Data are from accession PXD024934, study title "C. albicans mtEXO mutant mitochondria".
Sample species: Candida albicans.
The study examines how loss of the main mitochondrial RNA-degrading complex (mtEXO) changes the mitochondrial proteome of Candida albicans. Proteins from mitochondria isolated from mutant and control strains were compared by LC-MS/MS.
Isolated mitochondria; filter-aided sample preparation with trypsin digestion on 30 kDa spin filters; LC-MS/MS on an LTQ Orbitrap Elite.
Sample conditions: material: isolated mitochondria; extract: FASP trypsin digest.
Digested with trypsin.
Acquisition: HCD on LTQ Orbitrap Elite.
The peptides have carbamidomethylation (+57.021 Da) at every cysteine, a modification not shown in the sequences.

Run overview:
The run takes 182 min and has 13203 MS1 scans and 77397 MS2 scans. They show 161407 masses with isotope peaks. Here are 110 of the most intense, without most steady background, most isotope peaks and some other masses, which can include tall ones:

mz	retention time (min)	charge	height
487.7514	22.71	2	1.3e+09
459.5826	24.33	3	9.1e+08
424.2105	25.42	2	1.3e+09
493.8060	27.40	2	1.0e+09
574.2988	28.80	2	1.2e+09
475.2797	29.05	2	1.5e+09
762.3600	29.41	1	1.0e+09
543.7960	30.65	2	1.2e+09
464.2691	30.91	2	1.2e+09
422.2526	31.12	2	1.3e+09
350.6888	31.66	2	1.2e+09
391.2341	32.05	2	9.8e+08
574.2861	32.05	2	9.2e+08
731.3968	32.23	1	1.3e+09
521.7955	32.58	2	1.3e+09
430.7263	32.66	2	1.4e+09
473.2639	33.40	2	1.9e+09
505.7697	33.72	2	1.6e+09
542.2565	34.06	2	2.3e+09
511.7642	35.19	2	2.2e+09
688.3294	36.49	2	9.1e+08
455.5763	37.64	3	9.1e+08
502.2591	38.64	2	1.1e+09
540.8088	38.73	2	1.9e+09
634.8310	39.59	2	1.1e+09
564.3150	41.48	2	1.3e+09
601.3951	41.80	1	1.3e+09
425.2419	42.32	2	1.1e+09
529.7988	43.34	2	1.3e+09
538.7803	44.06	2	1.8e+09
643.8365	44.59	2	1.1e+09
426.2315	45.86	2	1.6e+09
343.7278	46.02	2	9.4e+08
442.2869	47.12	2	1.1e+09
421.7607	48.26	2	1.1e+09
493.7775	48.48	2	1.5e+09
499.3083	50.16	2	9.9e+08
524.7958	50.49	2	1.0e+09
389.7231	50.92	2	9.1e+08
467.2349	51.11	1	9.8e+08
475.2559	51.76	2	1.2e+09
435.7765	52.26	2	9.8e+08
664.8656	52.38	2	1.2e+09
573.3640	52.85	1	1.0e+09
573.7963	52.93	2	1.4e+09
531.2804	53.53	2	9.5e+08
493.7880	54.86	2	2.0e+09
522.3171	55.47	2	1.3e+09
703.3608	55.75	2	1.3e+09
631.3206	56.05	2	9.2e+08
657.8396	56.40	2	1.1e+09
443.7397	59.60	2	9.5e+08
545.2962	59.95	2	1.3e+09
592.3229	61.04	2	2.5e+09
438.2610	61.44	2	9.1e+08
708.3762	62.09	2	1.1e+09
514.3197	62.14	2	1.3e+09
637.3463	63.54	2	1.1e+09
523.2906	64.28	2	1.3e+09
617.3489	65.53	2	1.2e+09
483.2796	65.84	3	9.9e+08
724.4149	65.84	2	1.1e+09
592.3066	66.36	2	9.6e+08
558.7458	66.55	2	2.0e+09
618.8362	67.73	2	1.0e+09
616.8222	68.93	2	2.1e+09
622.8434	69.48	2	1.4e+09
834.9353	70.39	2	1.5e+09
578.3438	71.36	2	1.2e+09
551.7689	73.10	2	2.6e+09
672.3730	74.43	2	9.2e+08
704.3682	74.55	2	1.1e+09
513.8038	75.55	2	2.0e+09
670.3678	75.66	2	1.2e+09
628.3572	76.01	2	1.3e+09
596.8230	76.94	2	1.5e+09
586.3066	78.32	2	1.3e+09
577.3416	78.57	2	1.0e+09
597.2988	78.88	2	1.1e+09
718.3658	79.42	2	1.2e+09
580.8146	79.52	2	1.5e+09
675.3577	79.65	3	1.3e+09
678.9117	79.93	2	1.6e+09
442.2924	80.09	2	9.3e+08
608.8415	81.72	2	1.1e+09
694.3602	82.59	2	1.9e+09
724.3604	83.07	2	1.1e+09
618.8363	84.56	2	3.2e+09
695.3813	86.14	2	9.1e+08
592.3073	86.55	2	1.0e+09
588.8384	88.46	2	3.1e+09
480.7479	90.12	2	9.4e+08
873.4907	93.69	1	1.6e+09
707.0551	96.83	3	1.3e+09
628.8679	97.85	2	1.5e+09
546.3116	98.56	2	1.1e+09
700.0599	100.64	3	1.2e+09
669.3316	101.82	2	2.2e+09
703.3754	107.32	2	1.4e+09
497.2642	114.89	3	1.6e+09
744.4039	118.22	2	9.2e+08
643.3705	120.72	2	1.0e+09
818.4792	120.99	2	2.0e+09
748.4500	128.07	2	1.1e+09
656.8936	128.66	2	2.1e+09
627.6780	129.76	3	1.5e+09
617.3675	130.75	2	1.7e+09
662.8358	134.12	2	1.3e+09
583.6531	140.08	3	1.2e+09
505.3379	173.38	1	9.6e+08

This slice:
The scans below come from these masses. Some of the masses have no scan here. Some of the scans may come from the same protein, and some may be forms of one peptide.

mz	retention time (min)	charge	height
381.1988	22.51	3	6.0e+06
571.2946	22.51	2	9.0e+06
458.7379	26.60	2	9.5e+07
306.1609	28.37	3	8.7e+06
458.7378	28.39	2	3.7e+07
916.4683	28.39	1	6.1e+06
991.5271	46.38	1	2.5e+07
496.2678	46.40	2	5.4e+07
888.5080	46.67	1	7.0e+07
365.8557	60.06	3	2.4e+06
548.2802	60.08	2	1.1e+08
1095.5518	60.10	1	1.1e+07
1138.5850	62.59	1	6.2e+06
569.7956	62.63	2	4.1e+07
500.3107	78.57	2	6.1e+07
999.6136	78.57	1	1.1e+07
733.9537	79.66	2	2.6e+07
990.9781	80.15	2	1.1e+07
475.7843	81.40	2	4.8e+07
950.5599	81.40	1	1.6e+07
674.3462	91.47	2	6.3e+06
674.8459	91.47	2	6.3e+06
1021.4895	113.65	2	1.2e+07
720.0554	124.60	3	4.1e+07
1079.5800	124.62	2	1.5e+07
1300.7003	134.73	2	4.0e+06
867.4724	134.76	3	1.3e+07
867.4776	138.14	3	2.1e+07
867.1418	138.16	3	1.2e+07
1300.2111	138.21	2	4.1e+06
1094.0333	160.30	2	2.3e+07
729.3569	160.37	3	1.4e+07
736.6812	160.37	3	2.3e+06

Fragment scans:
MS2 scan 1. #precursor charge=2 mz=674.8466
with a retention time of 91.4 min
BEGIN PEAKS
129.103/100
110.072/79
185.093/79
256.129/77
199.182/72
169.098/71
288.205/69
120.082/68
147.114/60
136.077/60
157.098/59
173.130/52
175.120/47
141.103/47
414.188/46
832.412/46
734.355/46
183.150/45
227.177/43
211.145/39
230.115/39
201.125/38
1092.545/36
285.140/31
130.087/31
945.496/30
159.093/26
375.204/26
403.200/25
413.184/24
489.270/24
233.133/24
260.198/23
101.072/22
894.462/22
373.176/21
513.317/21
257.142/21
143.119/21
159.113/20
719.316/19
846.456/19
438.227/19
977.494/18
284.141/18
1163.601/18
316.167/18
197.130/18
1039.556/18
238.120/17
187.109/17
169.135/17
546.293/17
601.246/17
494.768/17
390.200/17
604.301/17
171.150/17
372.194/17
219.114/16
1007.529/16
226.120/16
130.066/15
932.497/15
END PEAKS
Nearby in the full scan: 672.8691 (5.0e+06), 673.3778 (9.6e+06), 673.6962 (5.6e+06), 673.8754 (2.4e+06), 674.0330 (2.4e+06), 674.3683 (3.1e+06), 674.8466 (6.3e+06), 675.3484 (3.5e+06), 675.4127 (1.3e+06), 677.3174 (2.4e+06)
Candidate: SPAFILDDVQDK at M+1
Probability: 0.99
Source protein: Aldehyde dehydrogenase (CAALFM_C100410CA, A0A1D8PC76)
Explained peaks: y1+ at 147.11; y3+ at 390.20; y4+ at 489.27; y5+ at 604.30; y6+ at 719.32; y7+ at 832.41; y8+ at 945.50; y10+ at 1163.60; b2+ at 185.09; b3+ at 256.13; b4+ at 403.20; y1-H2O+ at 129.10; y1-NH3+ at 130.09; y3-H2O+ at 372.19; y3-NH3+ at 373.18; b3-H2O+ at 238.12; a2+ at 157.10; a4+ at 375.20; PAF internal at 316.17; Imm-Q at 101.07; Imm-F at 120.08

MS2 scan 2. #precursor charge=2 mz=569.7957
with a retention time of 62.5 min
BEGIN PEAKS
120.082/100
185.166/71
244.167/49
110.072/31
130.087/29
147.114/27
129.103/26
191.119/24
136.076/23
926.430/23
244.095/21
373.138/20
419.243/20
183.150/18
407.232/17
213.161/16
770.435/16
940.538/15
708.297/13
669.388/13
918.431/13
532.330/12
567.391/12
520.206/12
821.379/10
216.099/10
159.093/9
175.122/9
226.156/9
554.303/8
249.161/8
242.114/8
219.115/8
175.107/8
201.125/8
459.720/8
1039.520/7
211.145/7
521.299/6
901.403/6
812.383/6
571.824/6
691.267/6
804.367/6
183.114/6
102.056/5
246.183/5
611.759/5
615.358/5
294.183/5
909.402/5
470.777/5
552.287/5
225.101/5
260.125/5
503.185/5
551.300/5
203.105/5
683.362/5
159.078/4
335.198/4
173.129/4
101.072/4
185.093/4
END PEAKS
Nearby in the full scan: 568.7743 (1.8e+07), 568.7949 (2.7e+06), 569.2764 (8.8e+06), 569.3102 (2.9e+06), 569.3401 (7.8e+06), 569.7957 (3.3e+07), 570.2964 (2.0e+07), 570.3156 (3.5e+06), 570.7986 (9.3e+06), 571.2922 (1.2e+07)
Candidate: VLNEEFYPK
Probability: 0.99
Source protein: Aldehyde dehydrogenase (CAALFM_C100410CA, A0A1D8PC76)
Explained peaks: y1+ at 147.11; y2+ at 244.17; y3+ at 407.23; y4+ at 554.30; y6+ at 812.38; y7+ at 926.43; y8+ at 1039.52; b2+ at 213.16; y1-H2O+ at 129.10; y1-NH3+ at 130.09; y2-H2O+ at 226.16; y7-NH3+ at 909.40; a2+ at 185.17; NE-CO internal at 216.10; NE internal at 244.10; NEE internal at 373.14; NEEF internal at 520.21; Imm-E at 102.06; Imm-F at 120.08; Imm-Y at 136.08

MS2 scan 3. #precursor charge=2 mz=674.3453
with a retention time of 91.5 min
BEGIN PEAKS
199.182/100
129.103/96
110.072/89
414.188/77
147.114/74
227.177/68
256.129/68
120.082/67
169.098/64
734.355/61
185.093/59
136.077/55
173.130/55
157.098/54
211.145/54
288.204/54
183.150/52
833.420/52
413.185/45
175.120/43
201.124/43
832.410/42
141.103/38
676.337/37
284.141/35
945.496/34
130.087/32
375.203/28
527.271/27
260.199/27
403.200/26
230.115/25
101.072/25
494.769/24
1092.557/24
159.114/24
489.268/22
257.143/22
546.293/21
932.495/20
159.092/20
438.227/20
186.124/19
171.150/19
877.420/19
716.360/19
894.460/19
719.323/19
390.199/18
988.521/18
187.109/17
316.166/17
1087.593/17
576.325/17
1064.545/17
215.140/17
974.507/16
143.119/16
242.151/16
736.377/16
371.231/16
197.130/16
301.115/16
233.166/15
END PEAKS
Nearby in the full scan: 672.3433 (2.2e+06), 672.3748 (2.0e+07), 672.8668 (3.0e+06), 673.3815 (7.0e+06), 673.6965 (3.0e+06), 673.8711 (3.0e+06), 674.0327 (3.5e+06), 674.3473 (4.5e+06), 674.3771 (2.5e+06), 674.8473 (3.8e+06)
Candidate: SPAFILDDVQDK
Probability: 0.99
Source protein: Aldehyde dehydrogenase (CAALFM_C100410CA, A0A1D8PC76)
Explained peaks: y1+ at 147.11; y3+ at 390.20; y4+ at 489.27; y6+ at 719.32; y7+ at 832.41; y8+ at 945.50; y9+ at 1092.56; b2+ at 185.09; b3+ at 256.13; b4+ at 403.20; y1-H2O+ at 129.10; y1-NH3+ at 130.09; a2+ at 157.10; a4+ at 375.20; PAF internal at 316.17; Imm-Q at 101.07; Imm-F at 120.08

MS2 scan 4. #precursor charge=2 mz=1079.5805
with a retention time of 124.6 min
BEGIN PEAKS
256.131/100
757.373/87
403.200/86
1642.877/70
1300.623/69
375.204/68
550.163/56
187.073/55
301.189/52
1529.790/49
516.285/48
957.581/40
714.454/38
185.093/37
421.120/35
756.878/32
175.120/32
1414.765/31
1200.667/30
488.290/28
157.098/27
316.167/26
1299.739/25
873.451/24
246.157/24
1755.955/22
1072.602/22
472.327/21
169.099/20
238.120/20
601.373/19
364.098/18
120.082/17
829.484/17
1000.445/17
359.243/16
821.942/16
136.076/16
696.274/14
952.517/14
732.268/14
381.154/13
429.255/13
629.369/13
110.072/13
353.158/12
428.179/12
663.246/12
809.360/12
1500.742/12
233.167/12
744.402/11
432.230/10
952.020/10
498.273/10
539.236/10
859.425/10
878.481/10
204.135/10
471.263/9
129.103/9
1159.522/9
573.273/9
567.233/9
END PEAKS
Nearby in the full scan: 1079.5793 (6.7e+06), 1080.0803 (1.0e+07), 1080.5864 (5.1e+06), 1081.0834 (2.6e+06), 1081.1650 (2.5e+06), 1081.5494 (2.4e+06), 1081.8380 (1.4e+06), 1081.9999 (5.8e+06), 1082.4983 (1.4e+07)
Against scan 3, this peptide measures about 810.47 Da heavier. Shared peaks include scan 3's b2+, b3+ and b4+. Shifted by that mass: scan 3's y1+ to 957.58 (y8+ here), y3+ to 1200.67 (y10+ here), y4+ to 1299.74 (y11+ here), y6+ to 1529.79 (y13+ here), y7+ to 1642.88 (y14+ here).
Candidate: SPAFILDDVQDKDIEIIAR
Probability: 0.99
Source protein: Aldehyde dehydrogenase (CAALFM_C100410CA, A0A1D8PC76)
Explained peaks: y1+ at 175.12; y2+ at 246.16; y3+ at 359.24; y4+ at 472.33; y5+ at 601.37; y6+ at 714.45; y7+ at 829.48; y8+ at 957.58; y9+ at 1072.60; y10+ at 1200.67; y11+ at 1299.74; y12+ at 1414.77; y13+ at 1529.79; y14+ at 1642.88; y14++ at 821.94; y15+ at 1755.96; y15++ at 878.48; y16++ at 952.02; b2+ at 185.09; b3+ at 256.13; b4+ at 403.20; b5+ at 516.29; b6+ at 629.37; b7+ at 744.40; b8+ at 859.43; y13-NH3++ at 756.88; b3-H2O+ at 238.12; b5-H2O+ at 498.27; a2+ at 157.10; a4+ at 375.20; a5+ at 488.29; PA internal at 169.10; PAF internal at 316.17; PAFI internal at 429.26; Imm-F at 120.08; y16++ isotope at 952.52

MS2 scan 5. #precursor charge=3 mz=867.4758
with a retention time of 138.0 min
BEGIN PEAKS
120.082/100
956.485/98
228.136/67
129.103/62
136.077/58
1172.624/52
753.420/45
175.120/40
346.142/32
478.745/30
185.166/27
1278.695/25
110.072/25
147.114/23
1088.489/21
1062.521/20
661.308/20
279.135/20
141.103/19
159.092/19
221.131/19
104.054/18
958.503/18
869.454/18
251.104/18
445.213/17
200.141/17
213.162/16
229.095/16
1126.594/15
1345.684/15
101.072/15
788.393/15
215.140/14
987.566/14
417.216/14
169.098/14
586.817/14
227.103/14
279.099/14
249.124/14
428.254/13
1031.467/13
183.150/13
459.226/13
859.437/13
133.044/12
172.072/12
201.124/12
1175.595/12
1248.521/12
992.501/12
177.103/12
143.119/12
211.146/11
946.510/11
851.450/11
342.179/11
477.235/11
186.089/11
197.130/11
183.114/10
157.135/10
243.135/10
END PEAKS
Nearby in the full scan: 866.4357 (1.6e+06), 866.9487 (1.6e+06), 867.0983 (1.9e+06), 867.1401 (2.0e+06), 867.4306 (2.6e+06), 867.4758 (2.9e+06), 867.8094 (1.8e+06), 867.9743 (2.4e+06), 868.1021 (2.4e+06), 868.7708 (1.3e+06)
Candidate: ALDKDIFLAVNGGIPETTELLNQK at M+1
Probability: 0.35
Close rivals: ALDKDIFLAVN[+0.9840]GGIPETTELLNQK 0.05; none of these 0.60
Source protein: Aldehyde dehydrogenase (CAALFM_C100410CA, A0A1D8PC76), if the peptide is right
Explained peaks, assuming the first: y1+ at 147.11; y10+ at 1172.62; y10++ at 586.82; b4+ at 428.25; b9+ at 987.57; y1-H2O+ at 129.10; b17-NH3++ at 869.45; a2+ at 157.14; Imm-Q at 101.07; Imm-F at 120.08

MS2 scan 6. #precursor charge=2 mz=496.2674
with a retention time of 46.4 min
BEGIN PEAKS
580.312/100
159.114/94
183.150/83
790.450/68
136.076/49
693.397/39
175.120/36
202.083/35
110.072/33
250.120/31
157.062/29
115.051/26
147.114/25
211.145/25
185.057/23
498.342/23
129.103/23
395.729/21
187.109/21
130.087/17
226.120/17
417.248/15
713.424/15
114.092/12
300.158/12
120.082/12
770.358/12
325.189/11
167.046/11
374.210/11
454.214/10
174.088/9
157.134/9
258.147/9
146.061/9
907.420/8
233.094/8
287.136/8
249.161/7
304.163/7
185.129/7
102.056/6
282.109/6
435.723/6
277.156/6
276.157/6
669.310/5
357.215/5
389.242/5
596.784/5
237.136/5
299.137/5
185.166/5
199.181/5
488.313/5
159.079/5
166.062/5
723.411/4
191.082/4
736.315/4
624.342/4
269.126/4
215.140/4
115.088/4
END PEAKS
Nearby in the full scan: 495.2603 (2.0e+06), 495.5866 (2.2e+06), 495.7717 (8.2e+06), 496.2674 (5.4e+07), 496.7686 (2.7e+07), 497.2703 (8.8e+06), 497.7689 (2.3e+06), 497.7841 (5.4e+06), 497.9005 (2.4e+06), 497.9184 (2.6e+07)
Candidate: SNPIYIER
Probability: 0.99
Source protein: Aldehyde dehydrogenase (CAALFM_C100410CA, A0A1D8PC76)
Explained peaks: y1+ at 175.12; y2+ at 304.16; y3+ at 417.25; y4+ at 580.31; y5+ at 693.40; y6+ at 790.45; y6++ at 395.73; b2+ at 202.08; b3+ at 299.14; y2-NH3+ at 287.14; b2-NH3+ at 185.06; b3-NH3+ at 282.11; a2+ at 174.09; NPI internal at 325.19; PIY internal at 374.21; Imm-E at 102.06; Imm-Y at 136.08

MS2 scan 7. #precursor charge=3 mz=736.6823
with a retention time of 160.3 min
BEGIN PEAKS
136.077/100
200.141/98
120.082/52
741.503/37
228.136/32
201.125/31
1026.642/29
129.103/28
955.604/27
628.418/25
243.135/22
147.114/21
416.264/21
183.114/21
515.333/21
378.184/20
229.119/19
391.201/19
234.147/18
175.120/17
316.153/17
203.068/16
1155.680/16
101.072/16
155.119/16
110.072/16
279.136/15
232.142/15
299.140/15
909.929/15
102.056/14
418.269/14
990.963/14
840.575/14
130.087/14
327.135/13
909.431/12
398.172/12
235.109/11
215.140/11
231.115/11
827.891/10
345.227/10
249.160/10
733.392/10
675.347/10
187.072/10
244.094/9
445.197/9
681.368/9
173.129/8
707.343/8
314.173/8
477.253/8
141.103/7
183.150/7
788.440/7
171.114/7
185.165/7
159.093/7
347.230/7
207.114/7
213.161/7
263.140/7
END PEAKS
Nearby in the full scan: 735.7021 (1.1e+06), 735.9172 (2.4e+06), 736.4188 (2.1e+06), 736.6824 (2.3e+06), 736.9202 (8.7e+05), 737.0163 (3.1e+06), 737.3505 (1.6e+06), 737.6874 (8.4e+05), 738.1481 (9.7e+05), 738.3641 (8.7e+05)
Candidate: NLYYAVQDNVDALCEALSK + a sodium ion in place of a proton (+21.982 Da) (site open)
Probability: 0.40
Close rivals: none of these 0.60
Source protein: Aldehyde dehydrogenase (CAALFM_C100410CA, A0A1D8PC76), if the peptide is right
Explained peaks: y1+ at 147.11; y2+ at 234.15; y3+ at 347.23; y4+ at 418.27; y6+ at 707.34; y15++ at 827.89; y16++ at 909.43; y17++ at 990.96; b2+ at 228.14; b3+ at 391.20; y1-H2O+ at 129.10; y1-NH3+ at 130.09; y4-NH3++ at 201.13; a2+ at 200.14; EAL internal at 314.17; YYA internal at 398.17; Imm-Q at 101.07; Imm-E at 102.06; Imm-Y at 136.08; y16++ isotope at 909.93

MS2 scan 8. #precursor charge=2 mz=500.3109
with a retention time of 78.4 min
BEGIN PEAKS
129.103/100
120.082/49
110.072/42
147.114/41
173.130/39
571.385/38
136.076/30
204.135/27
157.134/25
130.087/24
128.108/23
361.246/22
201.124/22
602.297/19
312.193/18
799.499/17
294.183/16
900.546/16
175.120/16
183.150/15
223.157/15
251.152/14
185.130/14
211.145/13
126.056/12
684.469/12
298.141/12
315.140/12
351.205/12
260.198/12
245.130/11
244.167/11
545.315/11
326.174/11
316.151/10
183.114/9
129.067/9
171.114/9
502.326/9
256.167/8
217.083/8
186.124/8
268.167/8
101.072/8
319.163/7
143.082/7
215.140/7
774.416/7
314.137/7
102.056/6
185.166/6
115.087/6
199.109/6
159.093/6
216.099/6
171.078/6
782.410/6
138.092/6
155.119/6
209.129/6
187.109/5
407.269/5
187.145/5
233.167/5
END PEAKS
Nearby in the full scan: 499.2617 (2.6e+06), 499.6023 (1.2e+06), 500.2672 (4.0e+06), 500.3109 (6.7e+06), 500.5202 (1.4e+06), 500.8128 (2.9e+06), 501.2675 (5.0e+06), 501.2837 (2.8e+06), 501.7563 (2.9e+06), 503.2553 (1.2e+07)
Candidate: VTDLPITLK
Probability: 0.99
Source protein: Aldehyde dehydrogenase (CAALFM_C100410CA, A0A1D8PC76)
Explained peaks: y1+ at 147.11; y2+ at 260.20; y3+ at 361.25; y5+ at 571.39; y6+ at 684.47; y7+ at 799.50; y8+ at 900.55; b2+ at 201.12; b3+ at 316.15; y1-H2O+ at 129.10; y1-NH3+ at 130.09; b2-H2O+ at 183.11; b3-H2O+ at 298.14; a2+ at 173.13; PIT-H2O internal at 294.18; PIT internal at 312.19; DLP internal at 326.17

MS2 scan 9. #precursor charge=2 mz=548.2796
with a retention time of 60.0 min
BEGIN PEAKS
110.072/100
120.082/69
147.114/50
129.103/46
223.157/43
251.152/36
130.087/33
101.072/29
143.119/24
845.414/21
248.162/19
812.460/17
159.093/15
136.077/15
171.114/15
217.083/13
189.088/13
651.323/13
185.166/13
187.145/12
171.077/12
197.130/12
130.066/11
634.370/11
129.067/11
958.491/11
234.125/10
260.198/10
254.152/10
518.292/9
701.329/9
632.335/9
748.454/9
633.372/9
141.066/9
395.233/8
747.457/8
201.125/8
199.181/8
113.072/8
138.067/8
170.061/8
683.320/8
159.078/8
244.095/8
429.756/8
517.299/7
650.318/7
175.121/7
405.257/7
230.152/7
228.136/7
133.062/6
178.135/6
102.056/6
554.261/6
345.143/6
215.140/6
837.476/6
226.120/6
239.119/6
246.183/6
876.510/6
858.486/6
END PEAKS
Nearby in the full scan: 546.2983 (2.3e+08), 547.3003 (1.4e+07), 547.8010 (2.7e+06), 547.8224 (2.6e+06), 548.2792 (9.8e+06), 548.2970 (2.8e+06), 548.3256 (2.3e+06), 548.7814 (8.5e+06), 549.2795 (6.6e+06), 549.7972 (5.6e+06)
Candidate: HLTDSFFTK
Probability: 0.99
Source protein: Aldehyde dehydrogenase (CAALFM_C100410CA, A0A1D8PC76)
Explained peaks: y1+ at 147.11; y2+ at 248.16; y3+ at 395.23; y7+ at 845.41; y8+ at 958.49; b2+ at 251.15; b5+ at 554.26; b6+ at 701.33; y1-H2O+ at 129.10; y1-NH3+ at 130.09; y2-H2O+ at 230.15; b6-H2O+ at 683.32; a2+ at 223.16; LT-CO internal at 187.15; TD-CO internal at 189.09; LT-H2O internal at 197.13; LT internal at 215.14; TD internal at 217.08; Imm-H at 110.07; Imm-F at 120.08

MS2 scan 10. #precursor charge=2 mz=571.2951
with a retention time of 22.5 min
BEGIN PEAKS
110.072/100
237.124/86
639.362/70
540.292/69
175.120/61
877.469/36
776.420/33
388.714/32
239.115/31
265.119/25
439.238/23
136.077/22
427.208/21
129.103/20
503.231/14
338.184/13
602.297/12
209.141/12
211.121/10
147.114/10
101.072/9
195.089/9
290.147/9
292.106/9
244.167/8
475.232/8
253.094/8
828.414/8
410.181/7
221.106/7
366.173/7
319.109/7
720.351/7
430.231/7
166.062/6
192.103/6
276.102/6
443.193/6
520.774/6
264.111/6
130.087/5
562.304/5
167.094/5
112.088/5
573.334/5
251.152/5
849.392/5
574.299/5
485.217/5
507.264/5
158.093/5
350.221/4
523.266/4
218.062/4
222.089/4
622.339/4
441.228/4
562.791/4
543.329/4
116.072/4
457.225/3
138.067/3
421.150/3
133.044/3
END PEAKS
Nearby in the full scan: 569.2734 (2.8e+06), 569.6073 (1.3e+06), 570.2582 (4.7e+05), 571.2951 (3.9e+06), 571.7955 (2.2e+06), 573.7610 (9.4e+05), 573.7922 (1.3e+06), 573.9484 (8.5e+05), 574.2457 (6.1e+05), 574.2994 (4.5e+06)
Candidate: TYTHVIHDR
Probability: 0.99
Source protein: Aldehyde dehydrogenase (CAALFM_C100410CA, A0A1D8PC76)
Explained peaks: y1+ at 175.12; y2+ at 290.15; y3+ at 427.21; y4+ at 540.29; y5+ at 639.36; y6+ at 776.42; y6++ at 388.71; y7+ at 877.47; y7++ at 439.24; y8++ at 520.77; b2+ at 265.12; b4+ at 503.23; b5+ at 602.30; y1-NH3+ at 158.09; y3-NH3+ at 410.18; y4-NH3+ at 523.27; y5-NH3+ at 622.34; y7-H2O++ at 430.23; b4-H2O+ at 485.22; b8-H2O++ at 475.23; a2+ at 237.12; a5+ at 574.30; TH-CO internal at 211.12; TH-H2O internal at 221.11; TH internal at 239.12; IH internal at 251.15; HD internal at 253.09; THV internal at 338.18; HVI internal at 350.22; Imm-H at 110.07; Imm-R-NH3 at 112.09; Imm-Y at 136.08

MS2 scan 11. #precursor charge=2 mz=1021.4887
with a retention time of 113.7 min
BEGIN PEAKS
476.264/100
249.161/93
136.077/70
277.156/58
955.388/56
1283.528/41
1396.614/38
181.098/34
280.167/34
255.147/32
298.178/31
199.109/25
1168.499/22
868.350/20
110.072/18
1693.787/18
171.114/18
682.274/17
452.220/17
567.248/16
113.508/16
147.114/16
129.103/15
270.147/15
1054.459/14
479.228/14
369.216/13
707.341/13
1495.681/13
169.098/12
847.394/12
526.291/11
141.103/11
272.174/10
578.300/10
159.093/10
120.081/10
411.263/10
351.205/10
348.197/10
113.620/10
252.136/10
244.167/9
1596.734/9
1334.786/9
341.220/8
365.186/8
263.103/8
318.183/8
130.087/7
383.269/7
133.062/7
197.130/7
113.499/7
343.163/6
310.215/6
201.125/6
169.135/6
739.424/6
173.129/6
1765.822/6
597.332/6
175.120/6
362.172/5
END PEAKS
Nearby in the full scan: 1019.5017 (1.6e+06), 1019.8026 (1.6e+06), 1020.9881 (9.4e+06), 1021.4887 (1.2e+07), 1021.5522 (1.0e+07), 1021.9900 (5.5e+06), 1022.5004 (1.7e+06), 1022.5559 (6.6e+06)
Candidate: YIAPTVIDNVSWDDSSMK at M+1
Probability: 0.99
Source protein: Aldehyde dehydrogenase (CAALFM_C100410CA, A0A1D8PC76)
Explained peaks: y1+ at 147.11; y3+ at 365.19; y4+ at 452.22; y5+ at 567.25; y6+ at 682.27; y7+ at 868.35; y8+ at 955.39; y9+ at 1054.46; y10+ at 1168.50; y11+ at 1283.53; y12+ at 1396.61; y13+ at 1495.68; y14+ at 1596.73; y15+ at 1693.79; y15++ at 847.39; b2+ at 277.16; b3+ at 348.20; y1-H2O+ at 129.10; y1-NH3+ at 130.09; a2+ at 249.16; AP-CO internal at 141.10; AP internal at 169.10; PT-CO internal at 171.11; TV-CO internal at 173.13; PT-H2O internal at 181.10; PT internal at 199.11; TV internal at 201.13; APT-H2O internal at 252.14; APT internal at 270.15; PTV-H2O internal at 280.17; PTV internal at 298.18; IDN internal at 343.16; APTV internal at 369.22; PTVI internal at 411.26; PTVID internal at 526.29; Imm-Y at 136.08; Imm-W at 159.09

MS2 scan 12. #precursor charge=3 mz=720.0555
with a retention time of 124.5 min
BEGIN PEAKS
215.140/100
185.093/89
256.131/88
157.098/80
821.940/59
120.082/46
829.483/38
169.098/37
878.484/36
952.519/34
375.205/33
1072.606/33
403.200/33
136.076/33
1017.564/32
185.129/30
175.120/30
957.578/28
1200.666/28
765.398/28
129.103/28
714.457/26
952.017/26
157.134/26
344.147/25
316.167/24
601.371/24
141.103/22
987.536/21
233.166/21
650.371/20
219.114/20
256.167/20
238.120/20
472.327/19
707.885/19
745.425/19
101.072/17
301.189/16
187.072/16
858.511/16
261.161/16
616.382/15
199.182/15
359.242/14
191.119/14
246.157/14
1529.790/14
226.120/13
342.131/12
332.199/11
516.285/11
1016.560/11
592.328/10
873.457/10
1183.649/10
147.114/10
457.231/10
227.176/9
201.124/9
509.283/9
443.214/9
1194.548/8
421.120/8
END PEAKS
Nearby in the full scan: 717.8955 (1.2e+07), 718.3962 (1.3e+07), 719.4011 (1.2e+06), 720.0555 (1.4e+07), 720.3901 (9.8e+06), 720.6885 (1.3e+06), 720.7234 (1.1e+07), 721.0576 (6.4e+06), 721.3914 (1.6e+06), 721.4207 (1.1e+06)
The same neutral mass as scan 4, in a different charge state and at about the same time. Shared peaks include scan 4's y7+, y8+, y9+, y10+, y13+, y14++, y15++ and y16++.
Candidate: SPAFILDDVQDKDIEIIAR
Probability: 0.99
Source protein: Aldehyde dehydrogenase (CAALFM_C100410CA, A0A1D8PC76)
Explained peaks: y1+ at 175.12; y2+ at 246.16; y3+ at 359.24; y4+ at 472.33; y5+ at 601.37; y5++ at 301.19; y6+ at 714.46; y7+ at 829.48; y8+ at 957.58; y9+ at 1072.61; y10+ at 1200.67; y11++ at 650.37; y12++ at 707.89; y13+ at 1529.79; y13++ at 765.40; y14++ at 821.94; y15++ at 878.48; y16++ at 952.02; y17++ at 987.54; b2+ at 185.09; b3+ at 256.13; b4+ at 403.20; b5+ at 516.29; y10-NH3+ at 1183.65; y10-NH3++ at 592.33; b3-H2O+ at 238.12; a2+ at 157.10; a4+ at 375.21; PA-CO internal at 141.10; IA-CO internal at 157.13; PA internal at 169.10; IA internal at 185.13; AF-CO internal at 191.12; IL-CO internal at 199.18; AF internal at 219.11; IL internal at 227.18; FI-CO internal at 233.17; FI internal at 261.16; PAF internal at 316.17; AFI internal at 332.20; LDD internal at 344.15; LDDV internal at 443.21; ILDD internal at 457.23; Imm-Q at 101.07; Imm-F at 120.08; y16++ isotope at 952.52

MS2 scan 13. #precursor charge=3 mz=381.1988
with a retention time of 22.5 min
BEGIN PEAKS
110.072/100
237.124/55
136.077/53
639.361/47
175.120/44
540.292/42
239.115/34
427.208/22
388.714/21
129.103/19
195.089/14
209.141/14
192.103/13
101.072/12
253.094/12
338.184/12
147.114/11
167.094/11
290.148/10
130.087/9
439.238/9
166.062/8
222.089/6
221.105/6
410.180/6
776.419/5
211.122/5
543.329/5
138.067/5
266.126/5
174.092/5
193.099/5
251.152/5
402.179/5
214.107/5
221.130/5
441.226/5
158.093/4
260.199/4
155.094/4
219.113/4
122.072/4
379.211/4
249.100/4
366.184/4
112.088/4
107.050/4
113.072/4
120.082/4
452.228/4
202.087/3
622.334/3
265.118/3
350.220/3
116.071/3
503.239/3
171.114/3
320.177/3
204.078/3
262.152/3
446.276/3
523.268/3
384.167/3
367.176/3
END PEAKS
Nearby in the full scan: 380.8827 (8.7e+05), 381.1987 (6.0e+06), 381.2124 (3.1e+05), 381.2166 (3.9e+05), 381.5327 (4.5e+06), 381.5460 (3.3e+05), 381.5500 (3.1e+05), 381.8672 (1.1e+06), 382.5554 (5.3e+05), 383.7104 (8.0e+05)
The same neutral mass as scan 10, in a different charge state and at about the same time. Shared peaks include scan 10's y1+, y2+, y3+, y4+, y5+, y6+, y6++ and y7++.
Candidate: TYTHVIHDR
Probability: 0.99
Source protein: Aldehyde dehydrogenase (CAALFM_C100410CA, A0A1D8PC76)
Explained peaks: y1+ at 175.12; y2+ at 290.15; y3+ at 427.21; y3++ at 214.11; y4+ at 540.29; y5+ at 639.36; y6+ at 776.42; y6++ at 388.71; y7++ at 439.24; b2+ at 265.12; y1-NH3+ at 158.09; y3-NH3+ at 410.18; y4-NH3+ at 523.27; y5-NH3+ at 622.33; a2+ at 237.12; TH-CO internal at 211.12; TH-H2O internal at 221.11; TH internal at 239.12; IH internal at 251.15; HD internal at 253.09; THV internal at 338.18; HVI internal at 350.22; YTH-H2O internal at 384.17; YTH internal at 402.18; Imm-H at 110.07; Imm-R-NH3 at 112.09; Imm-Y at 136.08

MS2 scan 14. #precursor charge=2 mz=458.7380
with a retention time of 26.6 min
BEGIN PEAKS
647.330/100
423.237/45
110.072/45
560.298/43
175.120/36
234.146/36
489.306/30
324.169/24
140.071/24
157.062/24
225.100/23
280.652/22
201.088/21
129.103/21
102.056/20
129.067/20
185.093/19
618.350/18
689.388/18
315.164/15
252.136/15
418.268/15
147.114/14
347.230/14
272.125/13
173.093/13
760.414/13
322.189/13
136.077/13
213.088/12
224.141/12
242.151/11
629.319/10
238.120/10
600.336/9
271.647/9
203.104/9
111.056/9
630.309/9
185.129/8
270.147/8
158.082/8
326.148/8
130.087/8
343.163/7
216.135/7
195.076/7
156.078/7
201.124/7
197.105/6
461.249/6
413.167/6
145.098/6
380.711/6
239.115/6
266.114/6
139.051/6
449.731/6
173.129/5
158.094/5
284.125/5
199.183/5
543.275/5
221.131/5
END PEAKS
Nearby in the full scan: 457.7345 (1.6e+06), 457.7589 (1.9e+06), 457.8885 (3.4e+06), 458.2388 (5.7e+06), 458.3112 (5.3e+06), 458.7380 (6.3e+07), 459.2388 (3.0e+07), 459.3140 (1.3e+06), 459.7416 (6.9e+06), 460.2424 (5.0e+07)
Candidate: THDIQFR
Probability: 0.70
Close rivals: none of these 0.30
Source protein: Aldehyde dehydrogenase (CAALFM_C100410CA, A0A1D8PC76), if the peptide is right
Explained peaks: y1+ at 175.12; y2+ at 322.19; b2+ at 239.12; y1-NH3+ at 158.09; a3+ at 326.15; parent-H2O++ at 449.73; Imm-H at 110.07

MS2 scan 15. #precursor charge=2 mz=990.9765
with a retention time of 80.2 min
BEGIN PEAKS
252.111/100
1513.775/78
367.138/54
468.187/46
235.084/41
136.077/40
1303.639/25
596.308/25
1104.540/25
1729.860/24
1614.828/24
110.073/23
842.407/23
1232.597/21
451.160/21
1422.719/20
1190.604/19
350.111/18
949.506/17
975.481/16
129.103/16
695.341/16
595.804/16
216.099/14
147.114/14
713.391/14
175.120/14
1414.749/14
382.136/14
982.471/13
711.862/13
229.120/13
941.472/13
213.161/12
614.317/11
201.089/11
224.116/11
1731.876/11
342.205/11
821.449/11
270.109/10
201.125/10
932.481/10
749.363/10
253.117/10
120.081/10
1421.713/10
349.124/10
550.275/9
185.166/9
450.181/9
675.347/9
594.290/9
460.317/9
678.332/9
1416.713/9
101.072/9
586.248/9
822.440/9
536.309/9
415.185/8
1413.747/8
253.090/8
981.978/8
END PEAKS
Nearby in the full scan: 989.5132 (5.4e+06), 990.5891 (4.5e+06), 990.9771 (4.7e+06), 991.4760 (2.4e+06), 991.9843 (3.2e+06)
Candidate: NHDTPLAQYVFTSGSTSR
Probability: 0.99
Source protein: Aldehyde dehydrogenase (CAALFM_C100410CA, A0A1D8PC76)
Explained peaks: y1+ at 175.12; y6+ at 594.29; y7+ at 695.34; y8+ at 842.41; y9+ at 941.47; y10+ at 1104.54; y11+ at 1232.60; y12+ at 1303.64; y13+ at 1416.71; y14+ at 1513.78; y15+ at 1614.83; y16+ at 1729.86; b2+ at 252.11; b3+ at 367.14; b4+ at 468.19; b6+ at 678.33; b7+ at 749.36; b2-NH3+ at 235.08; b3-H2O+ at 349.12; b3-NH3+ at 350.11; b4-H2O+ at 450.18; b4-NH3+ at 451.16; a2+ at 224.12; parent-H2O++ at 981.98; parent-NH3++ at 982.47; Imm-Q at 101.07; Imm-H at 110.07; Imm-F at 120.08; Imm-Y at 136.08

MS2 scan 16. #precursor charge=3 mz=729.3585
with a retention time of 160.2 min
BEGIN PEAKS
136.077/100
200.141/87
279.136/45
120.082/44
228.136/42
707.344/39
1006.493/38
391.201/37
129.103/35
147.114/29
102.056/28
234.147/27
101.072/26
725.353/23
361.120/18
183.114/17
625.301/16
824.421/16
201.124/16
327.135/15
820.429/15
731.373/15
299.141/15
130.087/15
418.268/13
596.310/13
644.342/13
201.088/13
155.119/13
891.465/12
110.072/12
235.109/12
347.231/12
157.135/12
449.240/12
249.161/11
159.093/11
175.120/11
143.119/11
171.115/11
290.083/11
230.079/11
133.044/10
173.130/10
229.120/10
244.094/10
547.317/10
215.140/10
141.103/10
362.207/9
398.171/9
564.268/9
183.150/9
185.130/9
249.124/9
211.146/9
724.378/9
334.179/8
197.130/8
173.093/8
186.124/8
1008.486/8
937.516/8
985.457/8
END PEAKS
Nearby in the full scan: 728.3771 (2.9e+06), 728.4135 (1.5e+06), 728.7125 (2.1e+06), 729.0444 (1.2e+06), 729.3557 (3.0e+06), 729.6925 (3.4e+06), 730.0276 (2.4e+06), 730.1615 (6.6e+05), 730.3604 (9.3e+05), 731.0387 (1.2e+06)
Candidate: NLYYAVQDNVDALCEALSK
Probability: 0.99
Source protein: Aldehyde dehydrogenase (CAALFM_C100410CA, A0A1D8PC76)
Explained peaks: y1+ at 147.11; y2+ at 234.15; y3+ at 347.23; y4+ at 418.27; y5+ at 547.32; y6+ at 707.34; y7+ at 820.43; y8+ at 891.47; y9+ at 1006.49; b2+ at 228.14; b3+ at 391.20; b5+ at 625.30; b6+ at 724.38; y1-H2O+ at 129.10; y1-NH3+ at 130.09; y4-NH3++ at 201.12; a2+ at 200.14; AV-CO internal at 143.12; AL-CO internal at 157.14; AV internal at 171.12; EA-CO internal at 173.09; AL internal at 185.13; EA internal at 201.09; DN internal at 230.08; YA internal at 235.11; QD internal at 244.09; CE internal at 290.08; YY-CO internal at 299.14; YY internal at 327.14; CEA internal at 361.12; YYA internal at 398.17; Imm-Q at 101.07; Imm-E at 102.06; Imm-C(cam) at 133.04; Imm-Y at 136.08
Likely co-fragmented peptide: IYGLNNIQAEELVEFSSGAK, charge 3, m/z 728.04; its peaks: b3+ at 334.18; y4+ at 362.21; y5+ at 449.24; y6+ at 596.31; y7+ at 725.35; y8+ at 824.42

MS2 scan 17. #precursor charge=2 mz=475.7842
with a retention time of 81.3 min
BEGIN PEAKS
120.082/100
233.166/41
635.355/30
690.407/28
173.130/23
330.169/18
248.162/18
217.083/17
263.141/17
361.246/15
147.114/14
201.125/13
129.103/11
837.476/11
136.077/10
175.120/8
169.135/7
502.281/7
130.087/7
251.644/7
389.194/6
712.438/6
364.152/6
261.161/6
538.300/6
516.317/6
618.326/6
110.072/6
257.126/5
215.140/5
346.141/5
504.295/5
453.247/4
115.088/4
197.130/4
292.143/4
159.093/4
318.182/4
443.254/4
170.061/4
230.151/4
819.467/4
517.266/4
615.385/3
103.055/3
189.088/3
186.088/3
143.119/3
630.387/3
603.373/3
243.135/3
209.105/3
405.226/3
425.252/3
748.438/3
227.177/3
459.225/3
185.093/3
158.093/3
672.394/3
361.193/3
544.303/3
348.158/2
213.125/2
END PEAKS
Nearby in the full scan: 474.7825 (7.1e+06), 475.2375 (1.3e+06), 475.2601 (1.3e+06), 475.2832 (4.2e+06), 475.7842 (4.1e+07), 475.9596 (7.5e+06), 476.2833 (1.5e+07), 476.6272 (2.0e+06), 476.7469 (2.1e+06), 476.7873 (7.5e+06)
Candidate: LFSEILTK
Probability: 0.95
Source protein: Aldehyde dehydrogenase (CAALFM_C100410CA, A0A1D8PC76)
Explained peaks: y1+ at 147.11; y2+ at 248.16; y3+ at 361.25; y5+ at 603.37; y6+ at 690.41; y7+ at 837.48; b2+ at 261.16; y1-H2O+ at 129.10; y1-NH3+ at 130.09; y2-H2O+ at 230.15; y6-H2O+ at 672.39; y7-H2O+ at 819.47; b4-H2O+ at 459.23; a2+ at 233.17; SE-CO internal at 189.09; LT-H2O internal at 197.13; LT internal at 215.14; SE internal at 217.08; IL internal at 227.18; EI internal at 243.14; SEI internal at 330.17; FSE-H2O internal at 346.14; FSE internal at 364.15; SEIL internal at 443.25; Imm-F at 120.08
Likely co-fragmented peptide: GPHIVPLPVANAIK, charge 3, m/z 475.96; its peaks: b3+ at 292.14; b4+ at 405.23; b5+ at 504.30; y5+ at 516.32; y6+ at 615.39; y7+ at 712.44

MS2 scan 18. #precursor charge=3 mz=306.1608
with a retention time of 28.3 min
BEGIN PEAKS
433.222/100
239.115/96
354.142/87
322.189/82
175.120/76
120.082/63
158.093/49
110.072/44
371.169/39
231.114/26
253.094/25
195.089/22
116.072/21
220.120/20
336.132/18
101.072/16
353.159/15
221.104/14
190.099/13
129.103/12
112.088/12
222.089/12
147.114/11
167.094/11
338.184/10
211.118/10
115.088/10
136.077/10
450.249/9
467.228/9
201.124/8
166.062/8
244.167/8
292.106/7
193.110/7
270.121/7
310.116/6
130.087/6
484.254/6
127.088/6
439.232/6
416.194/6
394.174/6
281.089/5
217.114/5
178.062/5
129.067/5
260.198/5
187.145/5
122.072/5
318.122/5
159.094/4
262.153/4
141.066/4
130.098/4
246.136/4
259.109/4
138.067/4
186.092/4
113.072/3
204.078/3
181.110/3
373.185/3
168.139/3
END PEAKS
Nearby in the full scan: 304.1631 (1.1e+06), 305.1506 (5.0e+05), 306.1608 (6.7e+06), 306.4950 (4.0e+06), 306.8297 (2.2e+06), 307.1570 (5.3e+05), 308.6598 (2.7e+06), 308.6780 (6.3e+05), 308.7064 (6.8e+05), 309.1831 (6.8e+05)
Candidate: THDIQFR
Probability: 0.99
Source protein: Aldehyde dehydrogenase (CAALFM_C100410CA, A0A1D8PC76)
Explained peaks: y1+ at 175.12; y2+ at 322.19; y3+ at 450.25; b2+ at 239.12; b3+ at 354.14; b4+ at 467.23; y1-NH3+ at 158.09; y3-NH3+ at 433.22; y3-NH3++ at 217.11; b2-H2O+ at 221.10; b3-H2O+ at 336.13; a2+ at 211.12; a4+ at 439.23; HD internal at 253.09; Imm-Q at 101.07; Imm-H at 110.07; Imm-R-NH3 at 112.09; Imm-F at 120.08

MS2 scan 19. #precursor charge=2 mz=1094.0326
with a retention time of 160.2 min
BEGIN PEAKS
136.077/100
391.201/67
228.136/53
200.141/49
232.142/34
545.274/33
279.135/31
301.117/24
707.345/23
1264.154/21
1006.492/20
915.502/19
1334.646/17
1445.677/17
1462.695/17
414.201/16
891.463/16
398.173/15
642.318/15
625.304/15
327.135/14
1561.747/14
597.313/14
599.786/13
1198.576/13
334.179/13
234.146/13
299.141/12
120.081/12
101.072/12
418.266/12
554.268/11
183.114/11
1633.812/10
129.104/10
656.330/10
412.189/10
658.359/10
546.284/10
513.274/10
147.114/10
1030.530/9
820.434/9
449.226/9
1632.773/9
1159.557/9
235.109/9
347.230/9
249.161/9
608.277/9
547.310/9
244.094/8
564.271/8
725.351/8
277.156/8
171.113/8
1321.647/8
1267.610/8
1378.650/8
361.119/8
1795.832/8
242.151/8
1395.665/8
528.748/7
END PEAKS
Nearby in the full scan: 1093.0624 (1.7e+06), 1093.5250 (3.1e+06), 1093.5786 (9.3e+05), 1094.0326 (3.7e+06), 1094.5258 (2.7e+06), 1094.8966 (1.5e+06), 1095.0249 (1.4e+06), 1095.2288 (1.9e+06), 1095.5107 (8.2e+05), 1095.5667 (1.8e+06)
Candidate: NLYYAVQDNVDALCEALSK at M+1
Probability: 0.99
Source protein: Aldehyde dehydrogenase (CAALFM_C100410CA, A0A1D8PC76)
Explained peaks: y1+ at 147.11; y2+ at 234.15; y3+ at 347.23; y4+ at 418.27; y5+ at 547.31; y6+ at 707.35; y7+ at 820.43; y8+ at 891.46; y9+ at 1006.49; y12+ at 1334.65; y13+ at 1462.70; y14+ at 1561.75; y15+ at 1632.77; y16+ at 1795.83; b2+ at 228.14; b3+ at 391.20; b4+ at 554.27; b5+ at 625.30; y1-H2O+ at 129.10; y13-NH3+ at 1445.68; b5-NH3+ at 608.28; a2+ at 200.14; AV internal at 171.11; YA internal at 235.11; QD internal at 244.09; LY-CO internal at 249.16; LY internal at 277.16; YY-CO internal at 299.14; YY internal at 327.14; YAV internal at 334.18; CEA internal at 361.12; YYA internal at 398.17; AVQD internal at 414.20; Imm-Q at 101.07; Imm-Y at 136.08

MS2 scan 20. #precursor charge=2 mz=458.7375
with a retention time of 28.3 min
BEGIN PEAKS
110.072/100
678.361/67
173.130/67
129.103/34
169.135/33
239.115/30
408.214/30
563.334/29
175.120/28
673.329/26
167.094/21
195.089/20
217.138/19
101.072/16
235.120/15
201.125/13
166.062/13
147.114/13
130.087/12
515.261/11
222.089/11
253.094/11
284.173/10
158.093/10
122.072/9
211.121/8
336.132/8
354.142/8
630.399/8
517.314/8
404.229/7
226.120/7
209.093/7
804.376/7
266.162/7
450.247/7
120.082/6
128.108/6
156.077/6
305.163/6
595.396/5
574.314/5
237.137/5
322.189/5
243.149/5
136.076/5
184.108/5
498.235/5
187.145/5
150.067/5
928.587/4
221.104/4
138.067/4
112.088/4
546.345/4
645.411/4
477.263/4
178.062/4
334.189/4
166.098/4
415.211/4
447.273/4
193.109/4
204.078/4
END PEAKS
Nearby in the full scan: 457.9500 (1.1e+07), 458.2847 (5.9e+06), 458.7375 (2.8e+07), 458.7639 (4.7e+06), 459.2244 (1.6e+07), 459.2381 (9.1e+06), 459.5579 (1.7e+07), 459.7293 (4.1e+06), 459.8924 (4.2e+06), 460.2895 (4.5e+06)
Same neutral mass as scan 18, at another charge and at about the same time. Recurring here: scan 18's b2+, b3+, y1+, y2+ and y3+.
Candidate: THDIQFR
Probability: 0.99
Source protein: Aldehyde dehydrogenase (CAALFM_C100410CA, A0A1D8PC76)
Explained peaks: y1+ at 175.12; y2+ at 322.19; y3+ at 450.25; y4+ at 563.33; y5+ at 678.36; y6++ at 408.21; b2+ at 239.12; b3+ at 354.14; y1-NH3+ at 158.09; y2-NH3+ at 305.16; b2-H2O+ at 221.10; b3-H2O+ at 336.13; a2+ at 211.12; HD internal at 253.09; Imm-Q at 101.07; Imm-H at 110.07; Imm-R-NH3 at 112.09; Imm-F at 120.08

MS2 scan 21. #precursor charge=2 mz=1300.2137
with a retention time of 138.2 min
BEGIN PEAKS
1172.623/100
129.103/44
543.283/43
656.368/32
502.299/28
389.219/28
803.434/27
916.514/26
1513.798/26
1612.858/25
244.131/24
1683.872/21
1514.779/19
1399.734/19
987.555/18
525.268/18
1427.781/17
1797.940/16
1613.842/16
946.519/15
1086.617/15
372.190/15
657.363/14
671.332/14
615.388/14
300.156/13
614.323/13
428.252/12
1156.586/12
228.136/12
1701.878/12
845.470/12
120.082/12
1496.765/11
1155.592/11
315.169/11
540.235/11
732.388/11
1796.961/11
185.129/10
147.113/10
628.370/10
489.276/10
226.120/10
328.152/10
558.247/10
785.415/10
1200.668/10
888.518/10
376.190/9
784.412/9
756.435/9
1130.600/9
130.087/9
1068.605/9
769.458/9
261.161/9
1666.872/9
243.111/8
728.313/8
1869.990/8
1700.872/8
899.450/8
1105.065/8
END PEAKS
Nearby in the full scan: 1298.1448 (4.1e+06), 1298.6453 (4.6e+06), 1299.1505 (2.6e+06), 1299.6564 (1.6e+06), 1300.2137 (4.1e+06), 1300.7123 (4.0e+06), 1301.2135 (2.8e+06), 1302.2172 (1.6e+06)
Candidate: ALDKDIFLAVNGGIPETTELLNQK
Probability: 0.98
Source protein: Aldehyde dehydrogenase (CAALFM_C100410CA, A0A1D8PC76)
Explained peaks: y1+ at 147.11; y3+ at 389.22; y4+ at 502.30; y5+ at 615.39; y7+ at 845.47; y8+ at 946.52; y10+ at 1172.62; y13+ at 1399.73; y14+ at 1513.80; y15+ at 1612.86; y16+ at 1683.87; y17+ at 1796.96; b2+ at 185.13; b3+ at 300.16; b4+ at 428.25; b5+ at 543.28; b6+ at 656.37; b7+ at 803.43; b8+ at 916.51; b9+ at 987.56; b10+ at 1086.62; b11+ at 1200.67; b14+ at 1427.78; y1-H2O+ at 129.10; y1-NH3+ at 130.09; y3-NH3+ at 372.19; y10-NH3+ at 1155.59; y14-NH3+ at 1496.77; y16-NH3+ at 1666.87; b5-H2O+ at 525.27; b7-H2O+ at 785.42; b10-H2O+ at 1068.61; a6+ at 628.37; a8+ at 888.52; LN internal at 228.14; NQ internal at 243.11; DK internal at 244.13; IF internal at 261.16; PET internal at 328.15; DIF internal at 376.19; DIFL internal at 489.28; Imm-F at 120.08; y10-NH3+ isotope at 1156.59

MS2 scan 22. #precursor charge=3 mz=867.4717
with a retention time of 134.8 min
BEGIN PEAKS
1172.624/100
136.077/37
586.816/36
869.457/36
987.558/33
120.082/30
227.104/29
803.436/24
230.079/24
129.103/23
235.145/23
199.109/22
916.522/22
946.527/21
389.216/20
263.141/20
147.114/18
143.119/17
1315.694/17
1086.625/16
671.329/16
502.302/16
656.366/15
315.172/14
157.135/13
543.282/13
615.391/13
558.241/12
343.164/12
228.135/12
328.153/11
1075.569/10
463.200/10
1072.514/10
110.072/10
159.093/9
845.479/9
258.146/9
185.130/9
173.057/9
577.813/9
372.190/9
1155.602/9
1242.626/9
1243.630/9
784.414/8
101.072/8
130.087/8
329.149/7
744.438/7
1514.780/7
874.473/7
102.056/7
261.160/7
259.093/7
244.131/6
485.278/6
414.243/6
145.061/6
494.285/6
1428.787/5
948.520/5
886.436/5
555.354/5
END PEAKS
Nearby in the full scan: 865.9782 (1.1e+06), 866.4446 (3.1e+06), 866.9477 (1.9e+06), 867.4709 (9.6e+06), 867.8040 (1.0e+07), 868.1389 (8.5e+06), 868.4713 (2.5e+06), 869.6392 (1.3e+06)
Against scan 21, this peptide measures about 0.98 Da heavier. Shared peaks include scan 21's b10+, y1+, y3+, y4+, y5+, y7+, y8+ and y10+. Shifted by that mass: scan 21's b14+ to 1428.79, y14+ to 1514.78.
Candidate: ALDKDIFLAVN[+0.9840]GGIPETTELLNQK
Probability: 0.90
Source protein: Aldehyde dehydrogenase (CAALFM_C100410CA, A0A1D8PC76)
Explained peaks: y1+ at 147.11; y3+ at 389.22; y4+ at 502.30; y5+ at 615.39; y7+ at 845.48; y8+ at 946.53; y9+ at 1075.57; y10+ at 1172.62; y10++ at 586.82; y14+ at 1514.78; b2+ at 185.13; b5+ at 543.28; b6+ at 656.37; b7+ at 803.44; b8+ at 916.52; b9+ at 987.56; b9++ at 494.29; b10+ at 1086.63; b13+ at 1315.69; b14+ at 1428.79; y1-H2O+ at 129.10; y1-NH3+ at 130.09; y2-NH3+ at 258.15; y3-NH3+ at 372.19; y4-NH3+ at 485.28; y10-NH3+ at 1155.60; y10-H2O++ at 577.81; b5-H2O++ at 263.14; b17-H2O++ at 869.46; a2+ at 157.14; N[+0.9840]G-CO internal at 145.06; N[+0.9840]G internal at 173.06; PE-CO internal at 199.11; PE internal at 227.10; LN internal at 228.14; N[+0.9840]GG internal at 230.08; DK internal at 244.13; IF internal at 261.16; PET internal at 328.15; VN[+0.9840]GG internal at 329.15; AVN[+0.9840]G internal at 343.16; PETTE internal at 558.24; PETTEL internal at 671.33; Imm-Q at 101.07; Imm-E at 102.06; Imm-F at 120.08

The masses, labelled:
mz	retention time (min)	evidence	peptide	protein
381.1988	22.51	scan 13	TYTHVIHDR	Aldehyde dehydrogenase (A0A1D8PC76)
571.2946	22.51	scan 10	TYTHVIHDR	Aldehyde dehydrogenase (A0A1D8PC76)
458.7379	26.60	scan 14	THDIQFR (uncertain)	Aldehyde dehydrogenase (A0A1D8PC76), if the peptide is right
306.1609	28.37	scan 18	THDIQFR	Aldehyde dehydrogenase (A0A1D8PC76)
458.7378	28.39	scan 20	THDIQFR	Aldehyde dehydrogenase (A0A1D8PC76)
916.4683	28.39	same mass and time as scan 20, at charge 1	THDIQFR	Aldehyde dehydrogenase (A0A1D8PC76)
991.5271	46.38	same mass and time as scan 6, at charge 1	SNPIYIER	Aldehyde dehydrogenase (A0A1D8PC76)
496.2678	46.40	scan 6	SNPIYIER	Aldehyde dehydrogenase (A0A1D8PC76)
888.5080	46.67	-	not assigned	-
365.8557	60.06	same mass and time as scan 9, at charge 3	HLTDSFFTK	Aldehyde dehydrogenase (A0A1D8PC76)
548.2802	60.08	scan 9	HLTDSFFTK	Aldehyde dehydrogenase (A0A1D8PC76)
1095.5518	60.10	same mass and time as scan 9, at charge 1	HLTDSFFTK	Aldehyde dehydrogenase (A0A1D8PC76)
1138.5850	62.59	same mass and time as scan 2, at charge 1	VLNEEFYPK	Aldehyde dehydrogenase (A0A1D8PC76)
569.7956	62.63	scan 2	VLNEEFYPK	Aldehyde dehydrogenase (A0A1D8PC76)
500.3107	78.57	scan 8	VTDLPITLK	Aldehyde dehydrogenase (A0A1D8PC76)
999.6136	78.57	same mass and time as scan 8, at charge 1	VTDLPITLK	Aldehyde dehydrogenase (A0A1D8PC76)
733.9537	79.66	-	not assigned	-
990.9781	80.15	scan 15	NHDTPLAQYVFTSGSTSR	Aldehyde dehydrogenase (A0A1D8PC76)
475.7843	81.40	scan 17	LFSEILTK	Aldehyde dehydrogenase (A0A1D8PC76)
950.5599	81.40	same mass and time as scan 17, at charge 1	LFSEILTK	Aldehyde dehydrogenase (A0A1D8PC76)
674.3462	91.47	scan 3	SPAFILDDVQDK	Aldehyde dehydrogenase (A0A1D8PC76)
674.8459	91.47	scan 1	SPAFILDDVQDK at M+1	Aldehyde dehydrogenase (A0A1D8PC76)
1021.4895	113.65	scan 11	YIAPTVIDNVSWDDSSMK at M+1	Aldehyde dehydrogenase (A0A1D8PC76)
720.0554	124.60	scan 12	SPAFILDDVQDKDIEIIAR	Aldehyde dehydrogenase (A0A1D8PC76)
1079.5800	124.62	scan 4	SPAFILDDVQDKDIEIIAR	Aldehyde dehydrogenase (A0A1D8PC76)
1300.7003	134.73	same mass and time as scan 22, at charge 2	ALDKDIFLAVN[+0.9840]GGIPETTELLNQK	Aldehyde dehydrogenase (A0A1D8PC76)
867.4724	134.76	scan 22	ALDKDIFLAVN[+0.9840]GGIPETTELLNQK	Aldehyde dehydrogenase (A0A1D8PC76)
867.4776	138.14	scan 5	ALDKDIFLAVNGGIPETTELLNQK at M+1 (only a guess)	Aldehyde dehydrogenase (A0A1D8PC76), if the peptide is right
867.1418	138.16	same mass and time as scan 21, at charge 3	ALDKDIFLAVNGGIPETTELLNQK	Aldehyde dehydrogenase (A0A1D8PC76)
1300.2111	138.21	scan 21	ALDKDIFLAVNGGIPETTELLNQK	Aldehyde dehydrogenase (A0A1D8PC76)
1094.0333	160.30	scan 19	NLYYAVQDNVDALCEALSK at M+1	Aldehyde dehydrogenase (A0A1D8PC76)
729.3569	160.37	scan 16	NLYYAVQDNVDALCEALSK	Aldehyde dehydrogenase (A0A1D8PC76)
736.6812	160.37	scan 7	NLYYAVQDNVDALCEALSK with a sodium ion in place of a proton (+21.982 Da) (unlocalised) (only a guess)	Aldehyde dehydrogenase (A0A1D8PC76), if the peptide is right

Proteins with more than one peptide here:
- Scans 1, 2, 3, 4, 6, 8, 9, 10, 11, 12, 13, 15, 16, 17, 18, 19, 20, 21 and 22: 13 peptides of Aldehyde dehydrogenase (CAALFM_C100410CA, A0A1D8PC76). These scans cover residues 34-42, 45-51, 57-75, 112-128, 175-206, 241-259, 296-304, 311-319, 347-364 and 390-407 of its 542 residues. Scans 5, 7 and 14 may belong here too.